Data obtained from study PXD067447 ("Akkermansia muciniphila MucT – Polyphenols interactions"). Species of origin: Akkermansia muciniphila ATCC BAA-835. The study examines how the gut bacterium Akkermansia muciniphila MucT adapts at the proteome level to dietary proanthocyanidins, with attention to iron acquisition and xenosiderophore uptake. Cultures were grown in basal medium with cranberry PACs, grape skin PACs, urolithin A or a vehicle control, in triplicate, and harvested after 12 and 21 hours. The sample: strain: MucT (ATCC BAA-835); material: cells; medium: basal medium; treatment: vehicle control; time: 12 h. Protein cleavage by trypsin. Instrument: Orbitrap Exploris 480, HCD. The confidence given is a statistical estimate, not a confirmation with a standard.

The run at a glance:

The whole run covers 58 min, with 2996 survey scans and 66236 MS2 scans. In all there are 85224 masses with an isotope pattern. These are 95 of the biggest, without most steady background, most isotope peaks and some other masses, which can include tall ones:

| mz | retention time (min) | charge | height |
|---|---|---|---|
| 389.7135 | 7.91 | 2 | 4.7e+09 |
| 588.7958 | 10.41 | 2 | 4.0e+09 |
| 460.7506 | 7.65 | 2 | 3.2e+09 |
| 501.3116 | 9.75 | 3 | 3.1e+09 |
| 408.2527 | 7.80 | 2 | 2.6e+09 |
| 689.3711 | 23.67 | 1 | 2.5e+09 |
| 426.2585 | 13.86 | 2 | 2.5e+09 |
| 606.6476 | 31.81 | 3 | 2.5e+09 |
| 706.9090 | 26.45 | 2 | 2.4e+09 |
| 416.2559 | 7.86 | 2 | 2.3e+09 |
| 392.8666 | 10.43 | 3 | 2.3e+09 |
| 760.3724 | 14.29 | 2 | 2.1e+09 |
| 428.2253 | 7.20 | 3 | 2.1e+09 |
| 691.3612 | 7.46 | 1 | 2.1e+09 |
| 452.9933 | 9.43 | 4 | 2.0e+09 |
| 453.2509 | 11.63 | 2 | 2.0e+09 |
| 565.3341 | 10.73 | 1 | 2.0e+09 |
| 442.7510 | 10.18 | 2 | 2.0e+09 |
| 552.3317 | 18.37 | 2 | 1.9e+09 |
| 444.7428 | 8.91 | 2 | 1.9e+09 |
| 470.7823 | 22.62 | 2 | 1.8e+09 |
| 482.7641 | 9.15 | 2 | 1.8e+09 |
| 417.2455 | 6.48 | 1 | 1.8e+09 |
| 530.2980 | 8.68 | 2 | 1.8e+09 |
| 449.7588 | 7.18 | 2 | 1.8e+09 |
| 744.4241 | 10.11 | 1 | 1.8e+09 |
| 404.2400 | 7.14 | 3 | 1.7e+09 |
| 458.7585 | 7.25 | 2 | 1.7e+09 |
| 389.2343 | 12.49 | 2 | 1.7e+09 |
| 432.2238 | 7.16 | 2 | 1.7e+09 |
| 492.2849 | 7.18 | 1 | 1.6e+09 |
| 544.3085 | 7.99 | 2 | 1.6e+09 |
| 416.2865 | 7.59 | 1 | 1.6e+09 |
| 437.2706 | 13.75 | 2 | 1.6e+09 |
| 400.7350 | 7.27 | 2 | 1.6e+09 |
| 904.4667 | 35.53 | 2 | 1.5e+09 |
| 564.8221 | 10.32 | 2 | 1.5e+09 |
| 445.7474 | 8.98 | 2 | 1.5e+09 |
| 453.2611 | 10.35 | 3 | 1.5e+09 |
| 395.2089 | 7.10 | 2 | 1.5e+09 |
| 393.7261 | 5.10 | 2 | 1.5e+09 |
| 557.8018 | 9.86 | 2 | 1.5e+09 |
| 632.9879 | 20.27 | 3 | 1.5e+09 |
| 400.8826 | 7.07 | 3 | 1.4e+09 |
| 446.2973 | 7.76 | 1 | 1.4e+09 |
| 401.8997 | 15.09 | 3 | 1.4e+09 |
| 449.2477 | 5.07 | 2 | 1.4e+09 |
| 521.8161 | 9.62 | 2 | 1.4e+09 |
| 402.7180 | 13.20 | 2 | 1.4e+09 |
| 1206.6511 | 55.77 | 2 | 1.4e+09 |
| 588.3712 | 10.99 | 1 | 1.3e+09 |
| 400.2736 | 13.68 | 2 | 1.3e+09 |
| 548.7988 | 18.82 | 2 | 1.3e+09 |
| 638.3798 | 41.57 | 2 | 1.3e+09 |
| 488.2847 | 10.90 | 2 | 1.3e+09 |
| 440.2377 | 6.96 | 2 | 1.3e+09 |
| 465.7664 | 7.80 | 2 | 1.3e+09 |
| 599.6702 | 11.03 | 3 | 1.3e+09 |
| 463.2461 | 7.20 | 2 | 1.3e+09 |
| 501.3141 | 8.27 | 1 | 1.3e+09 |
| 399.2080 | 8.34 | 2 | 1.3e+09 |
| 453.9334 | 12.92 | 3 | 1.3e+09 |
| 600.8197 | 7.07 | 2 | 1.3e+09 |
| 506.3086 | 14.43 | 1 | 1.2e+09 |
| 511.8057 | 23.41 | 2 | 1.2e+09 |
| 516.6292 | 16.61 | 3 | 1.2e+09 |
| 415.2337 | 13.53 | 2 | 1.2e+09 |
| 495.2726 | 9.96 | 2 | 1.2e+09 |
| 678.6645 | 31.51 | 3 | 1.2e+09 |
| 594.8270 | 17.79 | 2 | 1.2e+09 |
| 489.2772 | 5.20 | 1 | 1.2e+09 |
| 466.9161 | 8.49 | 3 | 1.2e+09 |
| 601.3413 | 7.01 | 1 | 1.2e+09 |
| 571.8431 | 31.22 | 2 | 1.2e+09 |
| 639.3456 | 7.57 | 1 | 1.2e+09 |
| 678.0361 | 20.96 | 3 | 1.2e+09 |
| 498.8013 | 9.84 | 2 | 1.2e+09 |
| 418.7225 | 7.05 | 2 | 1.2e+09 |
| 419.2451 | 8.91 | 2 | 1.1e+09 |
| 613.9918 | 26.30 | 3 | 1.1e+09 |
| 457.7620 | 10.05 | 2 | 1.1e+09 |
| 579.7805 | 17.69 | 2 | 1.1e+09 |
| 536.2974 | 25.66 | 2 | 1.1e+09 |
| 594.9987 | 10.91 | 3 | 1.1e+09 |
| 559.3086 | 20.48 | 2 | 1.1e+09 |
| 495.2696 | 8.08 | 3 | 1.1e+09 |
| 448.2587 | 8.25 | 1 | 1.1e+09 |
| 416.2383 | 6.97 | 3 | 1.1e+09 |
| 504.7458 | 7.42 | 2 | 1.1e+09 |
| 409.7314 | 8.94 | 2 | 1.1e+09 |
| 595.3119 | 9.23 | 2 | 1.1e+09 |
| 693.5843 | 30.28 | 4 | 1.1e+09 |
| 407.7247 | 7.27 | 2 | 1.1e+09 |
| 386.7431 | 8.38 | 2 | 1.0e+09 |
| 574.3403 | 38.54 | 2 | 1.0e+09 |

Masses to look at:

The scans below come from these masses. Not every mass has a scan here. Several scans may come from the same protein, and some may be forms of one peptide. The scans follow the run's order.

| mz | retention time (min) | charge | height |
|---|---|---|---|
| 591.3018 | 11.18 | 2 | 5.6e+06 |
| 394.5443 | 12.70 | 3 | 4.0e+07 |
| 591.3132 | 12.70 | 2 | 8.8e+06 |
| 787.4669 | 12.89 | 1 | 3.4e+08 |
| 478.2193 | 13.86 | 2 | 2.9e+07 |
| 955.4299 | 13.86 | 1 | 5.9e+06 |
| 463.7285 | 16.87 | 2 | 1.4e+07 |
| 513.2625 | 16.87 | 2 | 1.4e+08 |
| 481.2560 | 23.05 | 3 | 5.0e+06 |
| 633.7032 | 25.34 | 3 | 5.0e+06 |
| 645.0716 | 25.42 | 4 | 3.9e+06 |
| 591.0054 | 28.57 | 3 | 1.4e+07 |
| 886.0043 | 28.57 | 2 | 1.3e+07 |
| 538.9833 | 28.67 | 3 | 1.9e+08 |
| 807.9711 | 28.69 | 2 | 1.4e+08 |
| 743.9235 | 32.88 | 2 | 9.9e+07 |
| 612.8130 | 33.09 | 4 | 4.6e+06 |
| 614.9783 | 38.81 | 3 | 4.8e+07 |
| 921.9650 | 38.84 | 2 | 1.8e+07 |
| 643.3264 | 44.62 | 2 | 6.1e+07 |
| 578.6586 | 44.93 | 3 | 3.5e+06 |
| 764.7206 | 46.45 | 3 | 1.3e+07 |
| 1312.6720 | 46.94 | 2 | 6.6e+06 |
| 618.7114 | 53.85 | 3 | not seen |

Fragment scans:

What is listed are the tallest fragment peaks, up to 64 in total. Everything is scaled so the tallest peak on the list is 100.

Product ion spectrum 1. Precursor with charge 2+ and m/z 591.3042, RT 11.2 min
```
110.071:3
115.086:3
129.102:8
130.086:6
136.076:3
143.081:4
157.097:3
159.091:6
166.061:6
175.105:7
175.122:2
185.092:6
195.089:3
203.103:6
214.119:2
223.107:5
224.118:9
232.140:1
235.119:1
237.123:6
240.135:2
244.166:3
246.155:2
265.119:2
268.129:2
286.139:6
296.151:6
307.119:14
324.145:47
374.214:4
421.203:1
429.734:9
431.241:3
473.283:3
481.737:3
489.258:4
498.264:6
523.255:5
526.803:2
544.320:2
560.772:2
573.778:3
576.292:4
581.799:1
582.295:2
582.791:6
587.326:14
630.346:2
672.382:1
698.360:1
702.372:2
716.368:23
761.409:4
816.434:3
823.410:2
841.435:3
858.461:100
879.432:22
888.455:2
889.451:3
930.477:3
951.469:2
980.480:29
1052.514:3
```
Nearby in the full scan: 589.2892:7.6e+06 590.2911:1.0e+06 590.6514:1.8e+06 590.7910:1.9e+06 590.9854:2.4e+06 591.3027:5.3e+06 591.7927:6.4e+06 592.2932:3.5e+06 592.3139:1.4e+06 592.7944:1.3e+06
Interpretation: WHPGKGVGMGR
Match confidence: 99%
Matched peaks:
110.071,imm(H)
129.102,int GV-CO
157.097,int GV
159.091,imm(W)
214.119,int GVG
232.140,y2+
235.119,int HP
296.151,a2+
324.145,b2+
421.203,b3+
429.734,y9++
498.264,y10++
576.292,y6+
582.295,p-H2O++
582.791,p-NH3++
761.409,y8+
841.435,y9-NH3+
858.461,y9+
Further peaks fit a co-eluting peptide: TTTYENVQAR (2+), giving b2+ 203.103, y2+ 246.155, y3+ 374.214, y4+ 473.283, y5+ 587.326, y6+ 716.368, y7+ 879.432, y8+ 980.480

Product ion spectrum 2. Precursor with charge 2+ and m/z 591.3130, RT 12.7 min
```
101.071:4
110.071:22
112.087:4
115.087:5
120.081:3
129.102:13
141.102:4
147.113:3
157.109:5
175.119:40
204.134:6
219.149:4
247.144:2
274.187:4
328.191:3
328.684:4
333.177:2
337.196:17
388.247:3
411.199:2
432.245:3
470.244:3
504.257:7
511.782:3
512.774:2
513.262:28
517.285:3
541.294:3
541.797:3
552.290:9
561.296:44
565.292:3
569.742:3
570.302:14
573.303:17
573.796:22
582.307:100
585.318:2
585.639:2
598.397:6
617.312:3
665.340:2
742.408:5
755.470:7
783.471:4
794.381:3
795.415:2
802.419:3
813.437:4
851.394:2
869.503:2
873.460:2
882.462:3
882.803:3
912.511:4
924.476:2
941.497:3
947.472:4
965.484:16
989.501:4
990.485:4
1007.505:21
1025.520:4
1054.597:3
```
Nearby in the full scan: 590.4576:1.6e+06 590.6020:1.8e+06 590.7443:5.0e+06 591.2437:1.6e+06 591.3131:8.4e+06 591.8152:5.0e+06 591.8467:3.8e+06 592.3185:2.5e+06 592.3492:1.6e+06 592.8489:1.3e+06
Interpretation: VFFDREGRR
Match confidence: 95%
Matched peaks:
112.087,imm(R-NH3)
120.081,imm(F)
157.109,y1-H2O+
175.119,y1+
219.149,a2+
247.144,b2+
328.191,y5-H2O++
328.684,y5-NH3++
333.177,b5++
337.196,y5++
504.257,b8++
517.285,y4+
582.307,p-H2O++
665.340,b5+
794.381,b6+
989.501,b8-H2O+
990.485,b8-NH3+
1007.505,b8+

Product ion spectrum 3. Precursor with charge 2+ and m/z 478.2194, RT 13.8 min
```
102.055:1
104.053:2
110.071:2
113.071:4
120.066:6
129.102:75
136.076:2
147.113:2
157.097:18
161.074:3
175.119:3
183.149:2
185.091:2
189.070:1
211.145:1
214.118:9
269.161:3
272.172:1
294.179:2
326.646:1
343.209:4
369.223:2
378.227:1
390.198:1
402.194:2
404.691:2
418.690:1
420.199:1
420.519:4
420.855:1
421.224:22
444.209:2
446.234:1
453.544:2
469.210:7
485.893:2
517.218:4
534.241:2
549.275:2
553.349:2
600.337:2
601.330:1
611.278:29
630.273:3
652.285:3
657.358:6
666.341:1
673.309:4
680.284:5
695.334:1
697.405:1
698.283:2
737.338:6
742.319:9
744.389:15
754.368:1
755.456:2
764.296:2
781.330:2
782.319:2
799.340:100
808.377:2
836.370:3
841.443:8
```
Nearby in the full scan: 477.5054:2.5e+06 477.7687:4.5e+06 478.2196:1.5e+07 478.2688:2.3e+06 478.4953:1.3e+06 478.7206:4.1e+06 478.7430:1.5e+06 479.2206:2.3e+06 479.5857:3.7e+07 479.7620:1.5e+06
Interpretation: GVGMGRDYT
Match confidence: 98%
Matched peaks:
102.055,y1-H2O+
104.053,imm(M)
120.066,y1+
129.102,a2+
136.076,imm(Y)
157.097,b2+
161.074,int GM-CO
189.070,int GM
214.118,b3+
402.194,int GMGR
418.690,b8++
469.210,p-H2O++
611.278,y5+
673.309,b7+
742.319,y6+
781.330,y7-H2O+
782.319,y7-NH3+
799.340,y7+
808.377,a8+
836.370,b8+

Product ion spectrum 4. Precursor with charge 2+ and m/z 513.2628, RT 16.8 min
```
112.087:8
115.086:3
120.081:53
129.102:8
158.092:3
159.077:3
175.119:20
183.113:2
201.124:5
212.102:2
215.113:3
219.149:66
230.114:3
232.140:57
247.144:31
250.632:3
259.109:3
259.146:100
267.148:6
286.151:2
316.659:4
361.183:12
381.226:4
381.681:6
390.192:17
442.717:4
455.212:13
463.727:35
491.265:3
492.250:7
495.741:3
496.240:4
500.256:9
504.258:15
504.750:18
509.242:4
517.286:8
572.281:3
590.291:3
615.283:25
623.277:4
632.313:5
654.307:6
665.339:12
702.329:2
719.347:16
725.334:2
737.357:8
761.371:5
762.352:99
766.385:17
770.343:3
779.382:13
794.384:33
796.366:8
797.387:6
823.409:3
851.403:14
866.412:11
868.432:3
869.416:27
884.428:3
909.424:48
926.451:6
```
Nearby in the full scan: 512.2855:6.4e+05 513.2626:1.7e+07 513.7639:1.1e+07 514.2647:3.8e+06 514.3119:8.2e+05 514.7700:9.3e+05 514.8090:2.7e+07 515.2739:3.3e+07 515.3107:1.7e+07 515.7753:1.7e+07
Relative to scan 2, this peptide measures about 156.10 Da lighter. Shared peaks include that scan's b2+, b5+, b6+ and y1+. Moved by the same mass, divided by the ion's charge: that scan's b8+ to 851.403 (b7+ here), y4+ to 361.183 (y3+ here), y5++ to 259.146 (y4++ here).
Interpretation: VFFDREGR
Match confidence: 99%
Matched peaks:
112.087,imm(R-NH3)
120.081,imm(F)
158.092,y1-NH3+
175.119,y1+
215.113,y2-NH3+
219.149,a2+
232.140,y2+
247.144,b2+
250.632,y4-NH3++
259.146,y4++
286.151,int RE
316.659,y5++
361.183,y3+
381.681,y6-NH3++
390.192,y6++
455.212,y7-NH3++
463.727,y7++
500.256,y4-NH3+
504.258,p-H2O++
504.750,p-NH3++
509.242,b4+
517.286,y4+
615.283,y5-NH3+
632.313,y5+
665.339,b5+
761.371,y6-H2O+
762.352,y6-NH3+
766.385,a6+
779.382,y6+
794.384,b6+
823.409,a7+
851.403,b7+
909.424,y7-NH3+
926.451,y7+

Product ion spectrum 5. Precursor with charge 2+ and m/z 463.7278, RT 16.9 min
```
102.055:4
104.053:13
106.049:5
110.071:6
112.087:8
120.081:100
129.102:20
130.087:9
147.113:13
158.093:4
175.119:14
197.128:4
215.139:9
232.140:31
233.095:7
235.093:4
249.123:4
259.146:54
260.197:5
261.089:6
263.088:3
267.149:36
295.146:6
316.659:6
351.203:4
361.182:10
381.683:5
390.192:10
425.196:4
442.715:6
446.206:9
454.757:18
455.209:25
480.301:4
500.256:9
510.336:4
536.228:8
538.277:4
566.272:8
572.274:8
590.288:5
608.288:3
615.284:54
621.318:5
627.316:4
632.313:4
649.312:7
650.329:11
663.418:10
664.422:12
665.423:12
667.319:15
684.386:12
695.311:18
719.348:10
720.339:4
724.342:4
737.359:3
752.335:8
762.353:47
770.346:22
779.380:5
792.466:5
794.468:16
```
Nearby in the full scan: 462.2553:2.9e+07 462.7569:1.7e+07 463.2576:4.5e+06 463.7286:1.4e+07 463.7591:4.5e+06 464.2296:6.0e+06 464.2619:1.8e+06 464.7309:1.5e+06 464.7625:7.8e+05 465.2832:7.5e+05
Against scan 4, this peptide measures about 99.07 Da lighter. The two peak together, so the shorter may have broken off the longer in the ion source. The peaks in common include that scan's y1+, y2+, y3+, y4++, y5+, y5++, y6+ and y6++. Shifted by that mass: scan 4's b5+ to 566.272 (b4+ here), b6+ to 695.311 (b5+ here), b7+ to 752.335 (b6+ here).
Interpretation: FFDREGR
Match confidence: 99%
Matched peaks:
102.055,imm(E)
112.087,imm(R-NH3)
120.081,imm(F)
158.093,y1-NH3+
175.119,y1+
232.140,y2+
259.146,y4++
267.149,a2+
295.146,b2+
316.659,y5++
361.182,y3+
381.683,y6-NH3++
390.192,y6++
455.209,p-NH3++
500.256,y4-NH3+
538.277,a4+
566.272,b4+
615.284,y5-NH3+
632.313,y5+
667.319,a5+
695.311,b5+
724.342,a6+
752.335,b6+
762.353,y6-NH3+
779.380,y6+

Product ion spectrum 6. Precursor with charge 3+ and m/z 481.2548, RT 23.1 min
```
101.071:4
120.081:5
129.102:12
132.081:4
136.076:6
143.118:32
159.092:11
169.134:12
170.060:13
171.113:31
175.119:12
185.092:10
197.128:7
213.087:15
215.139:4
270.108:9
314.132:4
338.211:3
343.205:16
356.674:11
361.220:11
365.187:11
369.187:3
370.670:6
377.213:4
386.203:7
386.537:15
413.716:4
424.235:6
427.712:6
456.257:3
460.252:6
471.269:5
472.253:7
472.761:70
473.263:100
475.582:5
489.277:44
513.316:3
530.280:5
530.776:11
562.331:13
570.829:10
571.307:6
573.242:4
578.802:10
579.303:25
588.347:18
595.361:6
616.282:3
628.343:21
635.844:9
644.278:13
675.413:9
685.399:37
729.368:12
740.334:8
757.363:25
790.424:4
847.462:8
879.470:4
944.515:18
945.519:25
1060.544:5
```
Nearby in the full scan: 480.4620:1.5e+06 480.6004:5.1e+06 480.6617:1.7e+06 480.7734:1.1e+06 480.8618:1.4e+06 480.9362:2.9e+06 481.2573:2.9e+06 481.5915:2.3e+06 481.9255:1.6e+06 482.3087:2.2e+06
Interpretation: WDDRAIPVQSVR
Match confidence: 99%
Matched peaks:
101.071,imm(Q)
159.092,imm(W)
175.119,y1+
314.132,b5-NH3++
343.205,y6++
361.220,y3+
370.670,b6-NH3++
427.712,b7++
456.257,int DRAI
471.269,y4-H2O+
472.253,y4-NH3+
475.582,p-NH3+++
489.277,y4+
513.316,y9++
570.829,y10++
573.242,b4+
588.347,y5+
616.282,a5+
628.343,y11++
644.278,b5+
685.399,y6+
729.368,a6+
740.334,b6-NH3+
757.363,b6+
Further peaks fit a co-eluting peptide: AVLPDPGDLGKTTR (3+), giving b2+ 171.113, y3+ 377.213, y5+ 562.331, y6+ 675.413, y8+ 847.462, y9+ 944.515

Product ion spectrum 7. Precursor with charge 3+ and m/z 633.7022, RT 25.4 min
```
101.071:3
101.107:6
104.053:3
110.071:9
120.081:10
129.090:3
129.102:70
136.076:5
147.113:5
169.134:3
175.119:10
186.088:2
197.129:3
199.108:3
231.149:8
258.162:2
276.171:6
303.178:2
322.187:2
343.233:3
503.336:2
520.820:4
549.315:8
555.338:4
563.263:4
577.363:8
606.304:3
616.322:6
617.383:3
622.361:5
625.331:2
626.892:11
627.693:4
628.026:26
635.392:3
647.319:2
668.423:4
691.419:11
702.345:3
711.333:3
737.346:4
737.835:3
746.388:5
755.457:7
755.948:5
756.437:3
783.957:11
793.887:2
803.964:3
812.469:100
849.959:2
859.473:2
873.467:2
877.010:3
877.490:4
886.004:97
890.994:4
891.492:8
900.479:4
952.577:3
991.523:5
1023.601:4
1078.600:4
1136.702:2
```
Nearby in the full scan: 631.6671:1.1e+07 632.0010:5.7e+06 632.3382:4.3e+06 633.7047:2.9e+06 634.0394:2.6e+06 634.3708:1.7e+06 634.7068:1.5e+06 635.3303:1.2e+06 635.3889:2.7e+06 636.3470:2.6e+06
Interpretation: KFGGQEVIAGNIIIRQR
Match confidence: 99%
Matched peaks:
101.071,imm(Q)
101.107,a1+
120.081,imm(F)
175.119,y1+
186.088,int GQ
258.162,b2-H2O+
276.171,b2+
303.178,y2+
343.233,y5++
520.820,y9++
555.338,y4-NH3+
577.363,y10++
626.892,y11++
627.693,p-H2O+++
628.026,p-NH3+++
647.319,b6+
668.423,y5-NH3+
691.419,y12++
746.388,b7+
755.457,y13++
783.957,y14++
803.964,y15-NH3++
812.469,y15++
859.473,b8+
877.490,y16-NH3++
886.004,y16++
952.577,y8-NH3+
1023.601,y9-NH3+
1136.702,y10-NH3+

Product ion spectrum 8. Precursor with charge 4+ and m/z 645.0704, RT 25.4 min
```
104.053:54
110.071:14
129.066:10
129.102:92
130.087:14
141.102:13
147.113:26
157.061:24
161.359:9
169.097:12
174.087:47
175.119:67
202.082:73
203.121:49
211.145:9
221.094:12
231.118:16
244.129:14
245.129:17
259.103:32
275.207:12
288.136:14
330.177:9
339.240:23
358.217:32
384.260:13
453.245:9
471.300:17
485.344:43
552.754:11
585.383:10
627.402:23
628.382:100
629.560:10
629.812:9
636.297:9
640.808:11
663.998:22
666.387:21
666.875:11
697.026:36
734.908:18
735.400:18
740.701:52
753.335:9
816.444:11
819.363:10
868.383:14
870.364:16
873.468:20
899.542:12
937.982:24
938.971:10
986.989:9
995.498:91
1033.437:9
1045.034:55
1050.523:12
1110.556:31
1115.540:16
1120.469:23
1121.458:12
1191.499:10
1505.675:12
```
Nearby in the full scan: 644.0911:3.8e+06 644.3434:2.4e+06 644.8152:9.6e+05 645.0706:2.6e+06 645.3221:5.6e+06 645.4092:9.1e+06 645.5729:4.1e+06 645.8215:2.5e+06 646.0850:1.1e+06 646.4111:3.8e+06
Interpretation: NSGVMVDENYHFREPSMVPLKK
Match confidence: 99%
Matched peaks:
104.053,imm(M)
110.071,imm(H)
129.102,y1-H2O+
130.087,y1-NH3+
147.113,y1+
174.087,a2+
202.082,b2+
203.121,int VM-CO
211.145,int PL
231.118,int VM
244.129,int SGV
259.103,b3+
275.207,y2+
288.136,int GVM
339.240,int PLK
485.344,y4+
640.808,p-NH3++++
663.998,y16+++
666.387,y11++
697.026,y17+++
734.908,y12++
740.701,y18+++
816.444,y13++
873.468,y14++
899.542,y8+
937.982,y15++
986.989,y16-NH3++
995.498,y16++
1045.034,y17++
1110.556,y18++

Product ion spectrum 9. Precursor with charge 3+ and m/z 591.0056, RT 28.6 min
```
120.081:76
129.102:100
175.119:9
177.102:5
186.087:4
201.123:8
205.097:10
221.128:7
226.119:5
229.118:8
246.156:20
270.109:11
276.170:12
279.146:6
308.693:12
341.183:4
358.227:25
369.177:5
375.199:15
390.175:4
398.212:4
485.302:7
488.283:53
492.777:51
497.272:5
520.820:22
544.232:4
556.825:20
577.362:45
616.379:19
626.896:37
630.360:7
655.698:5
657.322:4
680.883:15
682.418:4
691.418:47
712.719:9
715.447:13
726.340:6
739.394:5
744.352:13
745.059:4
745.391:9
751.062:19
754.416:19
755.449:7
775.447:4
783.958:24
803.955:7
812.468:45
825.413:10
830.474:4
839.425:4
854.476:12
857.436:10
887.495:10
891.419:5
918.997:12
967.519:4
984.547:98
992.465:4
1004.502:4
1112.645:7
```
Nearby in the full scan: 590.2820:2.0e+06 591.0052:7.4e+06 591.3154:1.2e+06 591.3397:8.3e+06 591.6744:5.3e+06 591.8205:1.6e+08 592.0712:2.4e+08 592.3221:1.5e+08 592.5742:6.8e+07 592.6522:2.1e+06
Relative to scan 7, the neutral mass is about 128.09 Da lighter. Shared peaks include that scan's y1+, y9++, y10++, y11++, y12++, y13++, y14++ and y15++.
Interpretation: FGGQEVIAGNIIIRQR
Match confidence: 99%
Matched peaks:
120.081,imm(F)
175.119,y1+
177.102,a2+
205.097,b2+
390.175,b4+
485.302,y8++
520.820,y9++
577.362,y10++
626.896,y11++
682.418,y12-H2O++
691.418,y12++
755.449,y13++
775.447,y14-NH3++
783.958,y14++
803.955,y15-NH3++
812.468,y15++
Further peaks fit a co-eluting peptide: IDGNKESLFTFKPGDVKLEAR (4+), giving b2+ 229.118, y2+ 246.156, y3+ 375.199, y4+ 488.283, y5+ 616.379, b6+ 657.322, y6+ 715.447, b7+ 744.352, y7+ 830.474, b8+ 857.436, y8+ 887.495, y9+ 984.547, b9+ 1004.502, y10+ 1112.645

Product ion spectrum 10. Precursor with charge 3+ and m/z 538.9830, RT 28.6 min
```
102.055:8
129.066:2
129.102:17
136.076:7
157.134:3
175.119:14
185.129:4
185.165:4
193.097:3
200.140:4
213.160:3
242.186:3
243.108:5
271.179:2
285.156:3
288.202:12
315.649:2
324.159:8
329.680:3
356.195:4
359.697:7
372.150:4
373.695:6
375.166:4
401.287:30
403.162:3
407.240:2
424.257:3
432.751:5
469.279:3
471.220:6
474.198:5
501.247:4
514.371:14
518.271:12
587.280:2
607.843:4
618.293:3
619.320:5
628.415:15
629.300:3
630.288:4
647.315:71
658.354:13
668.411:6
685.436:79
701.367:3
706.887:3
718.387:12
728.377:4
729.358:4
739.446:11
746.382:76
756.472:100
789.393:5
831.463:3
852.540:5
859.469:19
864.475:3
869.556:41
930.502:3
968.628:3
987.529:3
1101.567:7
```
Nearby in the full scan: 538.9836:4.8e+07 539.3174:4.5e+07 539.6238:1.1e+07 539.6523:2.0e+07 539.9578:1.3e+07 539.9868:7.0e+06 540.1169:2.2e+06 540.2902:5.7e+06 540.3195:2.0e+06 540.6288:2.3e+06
Against scan 7, the neutral mass is about 284.16 Da lighter. The peaks in common include that scan's b6+, b7+, b8+ and y1+.
Interpretation: KFGGQEVIAGNIIIR
Match confidence: 99%
Matched peaks:
102.055,imm(E)
129.066,int AG
157.134,int IA-CO
175.119,y1+
185.129,int IA
185.165,int VI-CO
213.160,int VI
243.108,int GGQ
271.179,y2-NH3+
285.156,int GNI
288.202,y2+
315.649,b6-NH3++
324.159,b6++
356.195,int IAGN
372.150,int GGQE
373.695,b7++
401.287,y3+
501.247,b5-NH3+
514.371,y4+
518.271,b5+
619.320,a6+
628.415,y5+
629.300,b6-H2O+
630.288,b6-NH3+
647.315,b6+
668.411,y6-NH3+
685.436,y6+
718.387,a7+
728.377,b7-H2O+
729.358,b7-NH3+
739.446,y7-NH3+
746.382,b7+
756.472,y7+
859.469,b8+
869.556,y8+
930.502,b9+
968.628,y9+
987.529,b10+
1101.567,b11+

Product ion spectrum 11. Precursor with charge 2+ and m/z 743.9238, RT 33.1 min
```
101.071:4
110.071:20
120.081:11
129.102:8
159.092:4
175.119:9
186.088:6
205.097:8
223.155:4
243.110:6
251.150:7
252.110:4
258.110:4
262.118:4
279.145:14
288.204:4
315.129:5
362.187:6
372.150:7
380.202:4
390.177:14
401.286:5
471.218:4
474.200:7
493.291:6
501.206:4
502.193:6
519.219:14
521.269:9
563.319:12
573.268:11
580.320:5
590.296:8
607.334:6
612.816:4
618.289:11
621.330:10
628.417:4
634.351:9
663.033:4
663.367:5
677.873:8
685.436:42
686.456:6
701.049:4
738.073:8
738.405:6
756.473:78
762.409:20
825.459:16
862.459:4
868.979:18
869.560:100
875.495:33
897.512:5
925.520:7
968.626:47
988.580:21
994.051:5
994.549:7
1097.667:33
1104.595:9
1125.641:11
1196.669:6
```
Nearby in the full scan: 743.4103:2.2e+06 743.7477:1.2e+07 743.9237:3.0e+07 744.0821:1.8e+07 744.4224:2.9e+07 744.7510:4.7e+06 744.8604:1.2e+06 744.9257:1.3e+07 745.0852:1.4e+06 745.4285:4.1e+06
Relative to scan 10, the neutral mass is about 128.09 Da lighter. Recurring here: that scan's y1+, y2+, y3+, y5+, y6+, y7+, y8+ and y9+. Moved by the same mass: scan 10's b5+ to 390.177 (b4+ here), b6+ to 519.219 (b5+ here), b7+ to 618.289 (b6+ here).
Interpretation: FGGQEVIAGNIIIR
Match confidence: 99%
Matched peaks:
101.071,imm(Q)
120.081,imm(F)
175.119,y1+
186.088,int GQ
205.097,b2+
243.110,int GGQ
258.110,int QE
262.118,b3+
288.204,y2+
315.129,int GQE
372.150,int GGQE
390.177,b4+
401.286,y3+
501.206,b5-H2O+
502.193,b5-NH3+
519.219,b5+
590.296,a6+
618.289,b6+
628.417,y5+
685.436,y6+
756.473,y7+
869.560,y8+
968.626,y9+
1097.667,y10+
Further peaks fit a co-eluting peptide: KNHLSPGLWAHLIQLSGTTR (3+), giving b3+ 380.202, b4+ 493.291, y5+ 521.269, b5+ 580.320, y6+ 634.351, y7+ 762.409, y8+ 875.495, y9+ 988.580, b10+ 1104.595, y10+ 1125.641, y11+ 1196.669

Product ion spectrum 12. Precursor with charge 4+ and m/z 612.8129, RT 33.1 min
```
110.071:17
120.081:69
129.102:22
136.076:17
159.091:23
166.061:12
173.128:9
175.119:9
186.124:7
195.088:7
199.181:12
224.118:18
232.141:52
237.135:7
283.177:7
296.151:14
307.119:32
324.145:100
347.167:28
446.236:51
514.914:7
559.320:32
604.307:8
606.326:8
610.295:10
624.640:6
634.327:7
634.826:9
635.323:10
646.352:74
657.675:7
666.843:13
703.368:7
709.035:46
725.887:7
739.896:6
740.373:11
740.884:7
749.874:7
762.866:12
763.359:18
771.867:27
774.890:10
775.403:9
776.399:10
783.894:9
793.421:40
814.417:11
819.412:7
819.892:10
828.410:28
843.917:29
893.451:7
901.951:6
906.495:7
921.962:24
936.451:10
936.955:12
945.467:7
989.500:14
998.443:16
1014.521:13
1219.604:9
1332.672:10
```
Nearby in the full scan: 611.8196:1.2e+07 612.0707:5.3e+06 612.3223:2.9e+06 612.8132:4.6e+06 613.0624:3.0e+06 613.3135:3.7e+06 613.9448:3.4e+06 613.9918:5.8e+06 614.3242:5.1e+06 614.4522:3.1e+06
Interpretation: WHPGKGVGMGRDYTIFSLVDGR
Match confidence: 99%
Matched peaks:
110.071,imm(H)
120.081,imm(F)
136.076,imm(Y)
159.091,imm(W)
175.119,y1+
186.124,int GK
232.141,y2+
283.177,int PGK
296.151,a2+
324.145,b2+
347.167,y3+
446.236,y4+
514.914,b14+++
559.320,y5+
646.352,y6+
657.675,y18+++
709.035,y20+++
740.884,y13-H2O++
762.866,b14-H2O++
763.359,b14-NH3++
771.867,b14++
775.403,y7-H2O+
776.399,y7-NH3+
793.421,y7+
819.892,b15-NH3++
828.410,b15++
843.917,y15++
893.451,y16++
901.951,b16++
921.962,y17++
936.451,b17-H2O++
936.955,b17-NH3++
945.467,b17++
1014.521,y19++

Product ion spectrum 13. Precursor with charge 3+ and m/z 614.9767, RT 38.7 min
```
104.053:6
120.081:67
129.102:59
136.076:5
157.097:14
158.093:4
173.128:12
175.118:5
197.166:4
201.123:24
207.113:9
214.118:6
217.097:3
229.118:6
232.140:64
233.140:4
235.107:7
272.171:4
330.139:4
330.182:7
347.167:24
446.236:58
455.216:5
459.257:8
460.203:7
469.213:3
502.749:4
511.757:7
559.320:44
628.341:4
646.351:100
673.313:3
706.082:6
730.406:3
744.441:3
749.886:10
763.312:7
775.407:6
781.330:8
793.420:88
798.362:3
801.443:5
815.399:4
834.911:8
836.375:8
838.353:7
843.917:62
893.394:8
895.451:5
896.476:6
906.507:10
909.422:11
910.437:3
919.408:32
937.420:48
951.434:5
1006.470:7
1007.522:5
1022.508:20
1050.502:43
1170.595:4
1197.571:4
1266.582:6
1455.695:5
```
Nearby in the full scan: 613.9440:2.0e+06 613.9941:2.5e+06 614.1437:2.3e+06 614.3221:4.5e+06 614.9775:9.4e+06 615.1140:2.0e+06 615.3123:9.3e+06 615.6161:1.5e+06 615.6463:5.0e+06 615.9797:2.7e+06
Against scan 12, this peptide measures about 605.31 Da lighter. The peaks in common include scan 12's y1+, y2+, y3+, y4+, y5+, y6+, y7+ and y15++. Shifted by that mass, divided by the ion's charge: scan 12's b14++ to 469.213 (b9++ here).
Interpretation: GVGMGRDYTIFSLVDGR
Match confidence: 99%
Matched peaks:
104.053,imm(M)
120.081,imm(F)
129.102,a2+
136.076,imm(Y)
157.097,b2+
158.093,y1-NH3+
173.128,int SL-CO
175.118,y1+
201.123,int SL
207.113,int FS-CO
214.118,b3+
217.097,int FS-H2O
232.140,y2+
235.107,int FS
330.139,y3-NH3+
347.167,y3+
446.236,y4+
460.203,b9-H2O++
469.213,b9++
559.320,y5+
628.341,y6-H2O+
646.351,y6+
673.313,b7+
749.886,y13++
775.407,y7-H2O+
793.420,y7+
815.399,y14++
834.911,b16++
836.375,b8+
843.917,y15++
906.507,y8+
909.422,a9+
919.408,b9-H2O+
937.420,b9+
1022.508,a10+
1050.502,b10+
1197.571,b11+
1266.582,b12-H2O+

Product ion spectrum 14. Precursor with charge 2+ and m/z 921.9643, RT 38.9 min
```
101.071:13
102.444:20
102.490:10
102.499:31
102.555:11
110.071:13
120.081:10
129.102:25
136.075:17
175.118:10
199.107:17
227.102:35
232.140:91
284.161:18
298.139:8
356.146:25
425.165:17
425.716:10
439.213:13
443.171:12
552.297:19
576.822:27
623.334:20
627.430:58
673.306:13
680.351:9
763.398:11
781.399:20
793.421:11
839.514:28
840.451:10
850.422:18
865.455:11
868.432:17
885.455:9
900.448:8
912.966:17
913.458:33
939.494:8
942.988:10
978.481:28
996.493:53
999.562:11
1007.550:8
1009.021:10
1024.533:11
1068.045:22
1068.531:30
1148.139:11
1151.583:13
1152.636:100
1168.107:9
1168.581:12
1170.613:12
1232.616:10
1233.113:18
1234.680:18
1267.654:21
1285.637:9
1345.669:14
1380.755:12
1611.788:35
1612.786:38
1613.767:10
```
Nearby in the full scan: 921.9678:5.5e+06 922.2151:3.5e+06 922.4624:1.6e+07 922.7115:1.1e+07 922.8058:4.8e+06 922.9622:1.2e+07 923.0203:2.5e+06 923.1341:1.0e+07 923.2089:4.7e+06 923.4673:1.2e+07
The same neutral mass as scan 13, at another charge and at about the same time. The peaks in common include scan 13's b7+, y1+, y2+ and y7+.
Interpretation: GVGMGRDYTIFSLVDGR
Match confidence: 90%
Matched peaks:
120.081,imm(F)
129.102,a2+
136.075,imm(Y)
175.118,y1+
232.140,y2+
673.306,b7+
793.421,y7+
1007.550,y9+
1170.613,y10+
1285.637,y11+
1611.788,b15+
1612.786,y14-NH3+
Further peaks fit a co-eluting peptide: LGMHLAGTSQPEESISYFDEILDPSEPDPVRKK (4+), giving b4+ 439.213, b5+ 552.297, b6+ 623.334, y5+ 627.430, b7+ 680.351, b8+ 781.399, b9+ 868.432, b10+ 996.493, y10+ 1152.636, y11+ 1267.654

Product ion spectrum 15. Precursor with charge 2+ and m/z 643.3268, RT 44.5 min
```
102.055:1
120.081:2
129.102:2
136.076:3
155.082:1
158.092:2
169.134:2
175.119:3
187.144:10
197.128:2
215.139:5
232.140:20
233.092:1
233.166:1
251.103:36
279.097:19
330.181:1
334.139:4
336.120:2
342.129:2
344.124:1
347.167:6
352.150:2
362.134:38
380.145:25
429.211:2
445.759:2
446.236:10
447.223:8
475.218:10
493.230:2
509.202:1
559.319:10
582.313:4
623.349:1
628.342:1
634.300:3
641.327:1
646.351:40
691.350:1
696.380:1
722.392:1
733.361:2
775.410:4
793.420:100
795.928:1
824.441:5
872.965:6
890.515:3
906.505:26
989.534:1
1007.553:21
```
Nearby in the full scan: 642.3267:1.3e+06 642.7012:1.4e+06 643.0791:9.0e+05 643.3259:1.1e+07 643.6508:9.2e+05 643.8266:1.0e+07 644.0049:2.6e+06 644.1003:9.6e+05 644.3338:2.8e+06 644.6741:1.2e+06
Compared with scan 13, this peptide measures about 557.27 Da lighter. The peaks in common include scan 13's y1+, y2+, y3+, y4+, y5+, y6+, y7+ and y8+. Moved by the same mass: scan 13's b8+ to 279.097 (b2+ here), b9+ to 380.145 (b3+ here), b10+ to 493.230 (b4+ here).
Interpretation: DYTIFSLVDGR
Match confidence: 99%
Matched peaks:
120.081,imm(F)
136.076,imm(Y)
158.092,y1-NH3+
175.119,y1+
187.144,int TI-CO
197.128,int TI-H2O
215.139,int TI
232.140,y2+
251.103,a2+
279.097,b2+
347.167,y3+
352.150,a3+
362.134,b3-H2O+
380.145,b3+
429.211,y4-NH3+
446.236,y4+
475.218,b4-H2O+
493.230,b4+
559.319,y5+
628.342,y6-H2O+
646.351,y6+
775.410,y7-H2O+
793.420,y7+
906.505,y8+
989.534,y9-H2O+
1007.553,y9+

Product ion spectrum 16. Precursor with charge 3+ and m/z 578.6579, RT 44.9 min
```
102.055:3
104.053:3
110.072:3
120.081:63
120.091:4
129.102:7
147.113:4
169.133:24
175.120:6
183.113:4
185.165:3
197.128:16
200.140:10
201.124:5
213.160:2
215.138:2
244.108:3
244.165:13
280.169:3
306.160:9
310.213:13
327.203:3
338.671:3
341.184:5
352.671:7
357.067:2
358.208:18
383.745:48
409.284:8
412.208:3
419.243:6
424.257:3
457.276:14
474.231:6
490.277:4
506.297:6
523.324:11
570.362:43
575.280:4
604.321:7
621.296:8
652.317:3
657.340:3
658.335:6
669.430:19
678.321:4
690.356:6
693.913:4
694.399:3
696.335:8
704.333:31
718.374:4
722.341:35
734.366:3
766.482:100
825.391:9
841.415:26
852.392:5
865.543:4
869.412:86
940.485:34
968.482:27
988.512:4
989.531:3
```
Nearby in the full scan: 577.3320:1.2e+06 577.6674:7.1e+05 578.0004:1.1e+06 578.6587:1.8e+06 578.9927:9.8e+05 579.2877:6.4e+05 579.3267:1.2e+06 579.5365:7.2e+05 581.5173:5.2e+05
Interpretation: RWMFTFVPVLVNPK
Match confidence: 99%
Matched peaks:
104.053,imm(M)
120.081,imm(F)
129.102,y1-H2O+
147.113,y1+
169.133,int VP-CO
185.165,int VL-CO
197.128,int VP
213.160,int VL
244.165,y2+
310.213,int PVL
327.203,int LVN
341.184,y3-NH3+
352.671,b5-H2O++
358.208,y3+
383.745,y7++
409.284,int VPVL
424.257,int LVNP
457.276,y4+
474.231,b3+
523.324,int PVLVN
570.362,y5+
621.296,b4+
669.430,y6+
704.333,b5-H2O+
722.341,b5+
766.482,y7+
841.415,a6+
852.392,b6-NH3+
865.543,y8+
869.412,b6+
940.485,a7+
968.482,b7+

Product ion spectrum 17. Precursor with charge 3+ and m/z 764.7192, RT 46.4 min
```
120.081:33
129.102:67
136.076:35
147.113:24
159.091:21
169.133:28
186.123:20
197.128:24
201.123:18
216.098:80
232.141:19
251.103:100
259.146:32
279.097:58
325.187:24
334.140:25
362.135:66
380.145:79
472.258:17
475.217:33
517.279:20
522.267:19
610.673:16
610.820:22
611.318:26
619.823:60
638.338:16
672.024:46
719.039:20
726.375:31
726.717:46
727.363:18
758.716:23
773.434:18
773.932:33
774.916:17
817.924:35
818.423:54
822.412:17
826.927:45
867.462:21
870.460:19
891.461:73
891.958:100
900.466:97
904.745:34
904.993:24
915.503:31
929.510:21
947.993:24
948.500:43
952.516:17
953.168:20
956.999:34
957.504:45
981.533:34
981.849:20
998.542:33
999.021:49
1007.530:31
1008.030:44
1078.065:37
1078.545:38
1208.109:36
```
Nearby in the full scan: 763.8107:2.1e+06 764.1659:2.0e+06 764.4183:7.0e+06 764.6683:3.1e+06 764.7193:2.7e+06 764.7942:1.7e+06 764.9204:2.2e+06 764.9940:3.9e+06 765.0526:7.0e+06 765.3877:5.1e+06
Relative to scan 15, the neutral mass is about 1006.50 Da heavier. Shared peaks include scan 15's b2+, b3+ and y2+.
Interpretation: DYTIFSLVDGRVFFDREGR
Match confidence: 90%
Matched peaks:
120.081,imm(F)
136.076,imm(Y)
201.123,int SL
232.141,y2+
251.103,a2+
259.146,y4++
279.097,b2+
362.135,b3-H2O+
380.145,b3+
475.217,b4-H2O+
517.279,y4+
610.820,y10-H2O++
611.318,y10-H2O++ M+1
619.823,y10++
638.338,y16+++
672.024,y17+++
726.375,y18+++
758.716,p-H2O+++
817.924,y14-H2O++
818.423,y14-NH3++
826.927,y14++
891.461,y15-H2O++
891.958,y15-NH3++
900.466,y15++
947.993,y16-H2O++
948.500,y16-NH3++
956.999,y16++
957.504,y16++ M+1
999.021,y17-NH3++
1007.530,y17++
1008.030,y17++ M+1

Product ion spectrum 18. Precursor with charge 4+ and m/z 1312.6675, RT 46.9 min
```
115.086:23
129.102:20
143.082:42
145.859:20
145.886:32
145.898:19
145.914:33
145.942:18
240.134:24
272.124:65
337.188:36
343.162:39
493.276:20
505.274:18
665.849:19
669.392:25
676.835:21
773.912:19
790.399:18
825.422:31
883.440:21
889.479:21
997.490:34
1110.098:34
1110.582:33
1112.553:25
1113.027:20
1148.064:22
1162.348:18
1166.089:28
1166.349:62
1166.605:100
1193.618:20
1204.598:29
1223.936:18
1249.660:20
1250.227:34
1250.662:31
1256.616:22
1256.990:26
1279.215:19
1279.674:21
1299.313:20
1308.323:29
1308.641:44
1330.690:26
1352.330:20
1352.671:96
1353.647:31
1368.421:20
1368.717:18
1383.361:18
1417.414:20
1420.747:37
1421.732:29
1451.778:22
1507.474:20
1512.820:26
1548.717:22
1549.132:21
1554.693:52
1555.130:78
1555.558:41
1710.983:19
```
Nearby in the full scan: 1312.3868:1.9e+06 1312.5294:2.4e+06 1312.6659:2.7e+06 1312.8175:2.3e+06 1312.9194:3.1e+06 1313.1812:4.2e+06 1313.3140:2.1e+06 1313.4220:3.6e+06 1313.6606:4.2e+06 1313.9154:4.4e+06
Interpretation: unknown

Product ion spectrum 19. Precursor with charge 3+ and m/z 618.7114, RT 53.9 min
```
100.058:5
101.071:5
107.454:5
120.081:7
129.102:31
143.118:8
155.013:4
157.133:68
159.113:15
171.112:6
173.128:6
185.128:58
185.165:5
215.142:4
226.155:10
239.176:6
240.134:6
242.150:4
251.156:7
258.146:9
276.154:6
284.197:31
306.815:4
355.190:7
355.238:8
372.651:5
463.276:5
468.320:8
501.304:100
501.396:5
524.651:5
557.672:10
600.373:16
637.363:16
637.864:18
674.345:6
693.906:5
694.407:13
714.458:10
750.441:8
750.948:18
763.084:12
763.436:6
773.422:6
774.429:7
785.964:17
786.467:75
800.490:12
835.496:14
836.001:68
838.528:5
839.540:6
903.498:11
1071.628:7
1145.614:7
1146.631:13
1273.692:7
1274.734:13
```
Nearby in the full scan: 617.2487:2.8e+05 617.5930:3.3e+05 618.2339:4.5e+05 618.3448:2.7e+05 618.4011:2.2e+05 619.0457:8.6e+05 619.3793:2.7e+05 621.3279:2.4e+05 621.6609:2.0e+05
Interpretation: ALVALIKELCSLVPKEK
Match confidence: 99%
Matched peaks:
129.102,y1-H2O+
143.118,int VA-CO
157.133,a2+
171.112,int VA
185.128,b2+
226.155,int PK
242.150,y4-H2O++
251.156,y4++
258.146,y2-H2O+
276.154,y2+
284.197,b3+
355.238,b4+
468.320,b5+
501.304,y4+
600.373,y5+
637.363,y11++
637.864,y11++ M+1
693.906,y12++
750.441,y13++
785.964,y14++
800.490,y7+
835.496,y15++
903.498,y8+
1145.614,y10+

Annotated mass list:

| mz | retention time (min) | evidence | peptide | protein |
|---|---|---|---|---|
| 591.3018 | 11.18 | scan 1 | WHPGKGVGMGR | rpmA |
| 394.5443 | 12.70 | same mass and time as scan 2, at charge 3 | VFFDREGRR | rpmA |
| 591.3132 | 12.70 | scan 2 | VFFDREGRR | rpmA |
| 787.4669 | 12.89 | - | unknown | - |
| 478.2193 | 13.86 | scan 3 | GVGMGRDYT | rpmA |
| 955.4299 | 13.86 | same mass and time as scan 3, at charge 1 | GVGMGRDYT | rpmA |
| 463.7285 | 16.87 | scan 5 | FFDREGR | rpmA |
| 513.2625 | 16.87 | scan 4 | VFFDREGR | rpmA |
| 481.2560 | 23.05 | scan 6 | WDDRAIPVQSVR | beta-N-acetylhexosaminidase (B2UN22) |
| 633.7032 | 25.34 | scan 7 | KFGGQEVIAGNIIIRQR | rpmA |
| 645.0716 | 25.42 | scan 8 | NSGVMVDENYHFREPSMVPLKK | beta-N-acetylhexosaminidase (B2UN22) |
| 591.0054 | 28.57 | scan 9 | FGGQEVIAGNIIIRQR | rpmA |
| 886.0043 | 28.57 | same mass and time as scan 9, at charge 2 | FGGQEVIAGNIIIRQR | rpmA |
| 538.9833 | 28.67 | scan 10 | KFGGQEVIAGNIIIR | rpmA |
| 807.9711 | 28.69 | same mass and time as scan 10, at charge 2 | KFGGQEVIAGNIIIR | rpmA |
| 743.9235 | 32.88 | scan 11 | FGGQEVIAGNIIIR | rpmA |
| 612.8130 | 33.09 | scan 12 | WHPGKGVGMGRDYTIFSLVDGR | rpmA |
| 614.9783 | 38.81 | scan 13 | GVGMGRDYTIFSLVDGR | rpmA |
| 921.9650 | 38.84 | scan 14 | GVGMGRDYTIFSLVDGR | rpmA |
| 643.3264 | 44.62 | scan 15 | DYTIFSLVDGR | rpmA |
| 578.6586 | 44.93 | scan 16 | RWMFTFVPVLVNPK | beta-N-acetylhexosaminidase (B2UN22) |
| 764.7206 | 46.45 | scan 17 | DYTIFSLVDGRVFFDREGR | rpmA |
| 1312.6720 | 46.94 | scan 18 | unknown | - |
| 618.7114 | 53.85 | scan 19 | ALVALIKELCSLVPKEK | beta-N-acetylhexosaminidase (B2UN22) |

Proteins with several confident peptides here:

- Scans 1, 2, 3, 4, 5, 7, 9, 10, 11, 12, 13, 14, 15 and 17: 13 peptides of Large ribosomal subunit protein bL27 (rpmA, B2UNV3). These scans cover residues 25-41 and 45-75 of its 87 residues.
- Scans 6, 8, 16 and 19: 4 peptides of beta-N-acetylhexosaminidase (Amuc_1815, B2UN22). These scans cover residues 56-67, 295-311, 658-679 and 696-709 of its 728 residues.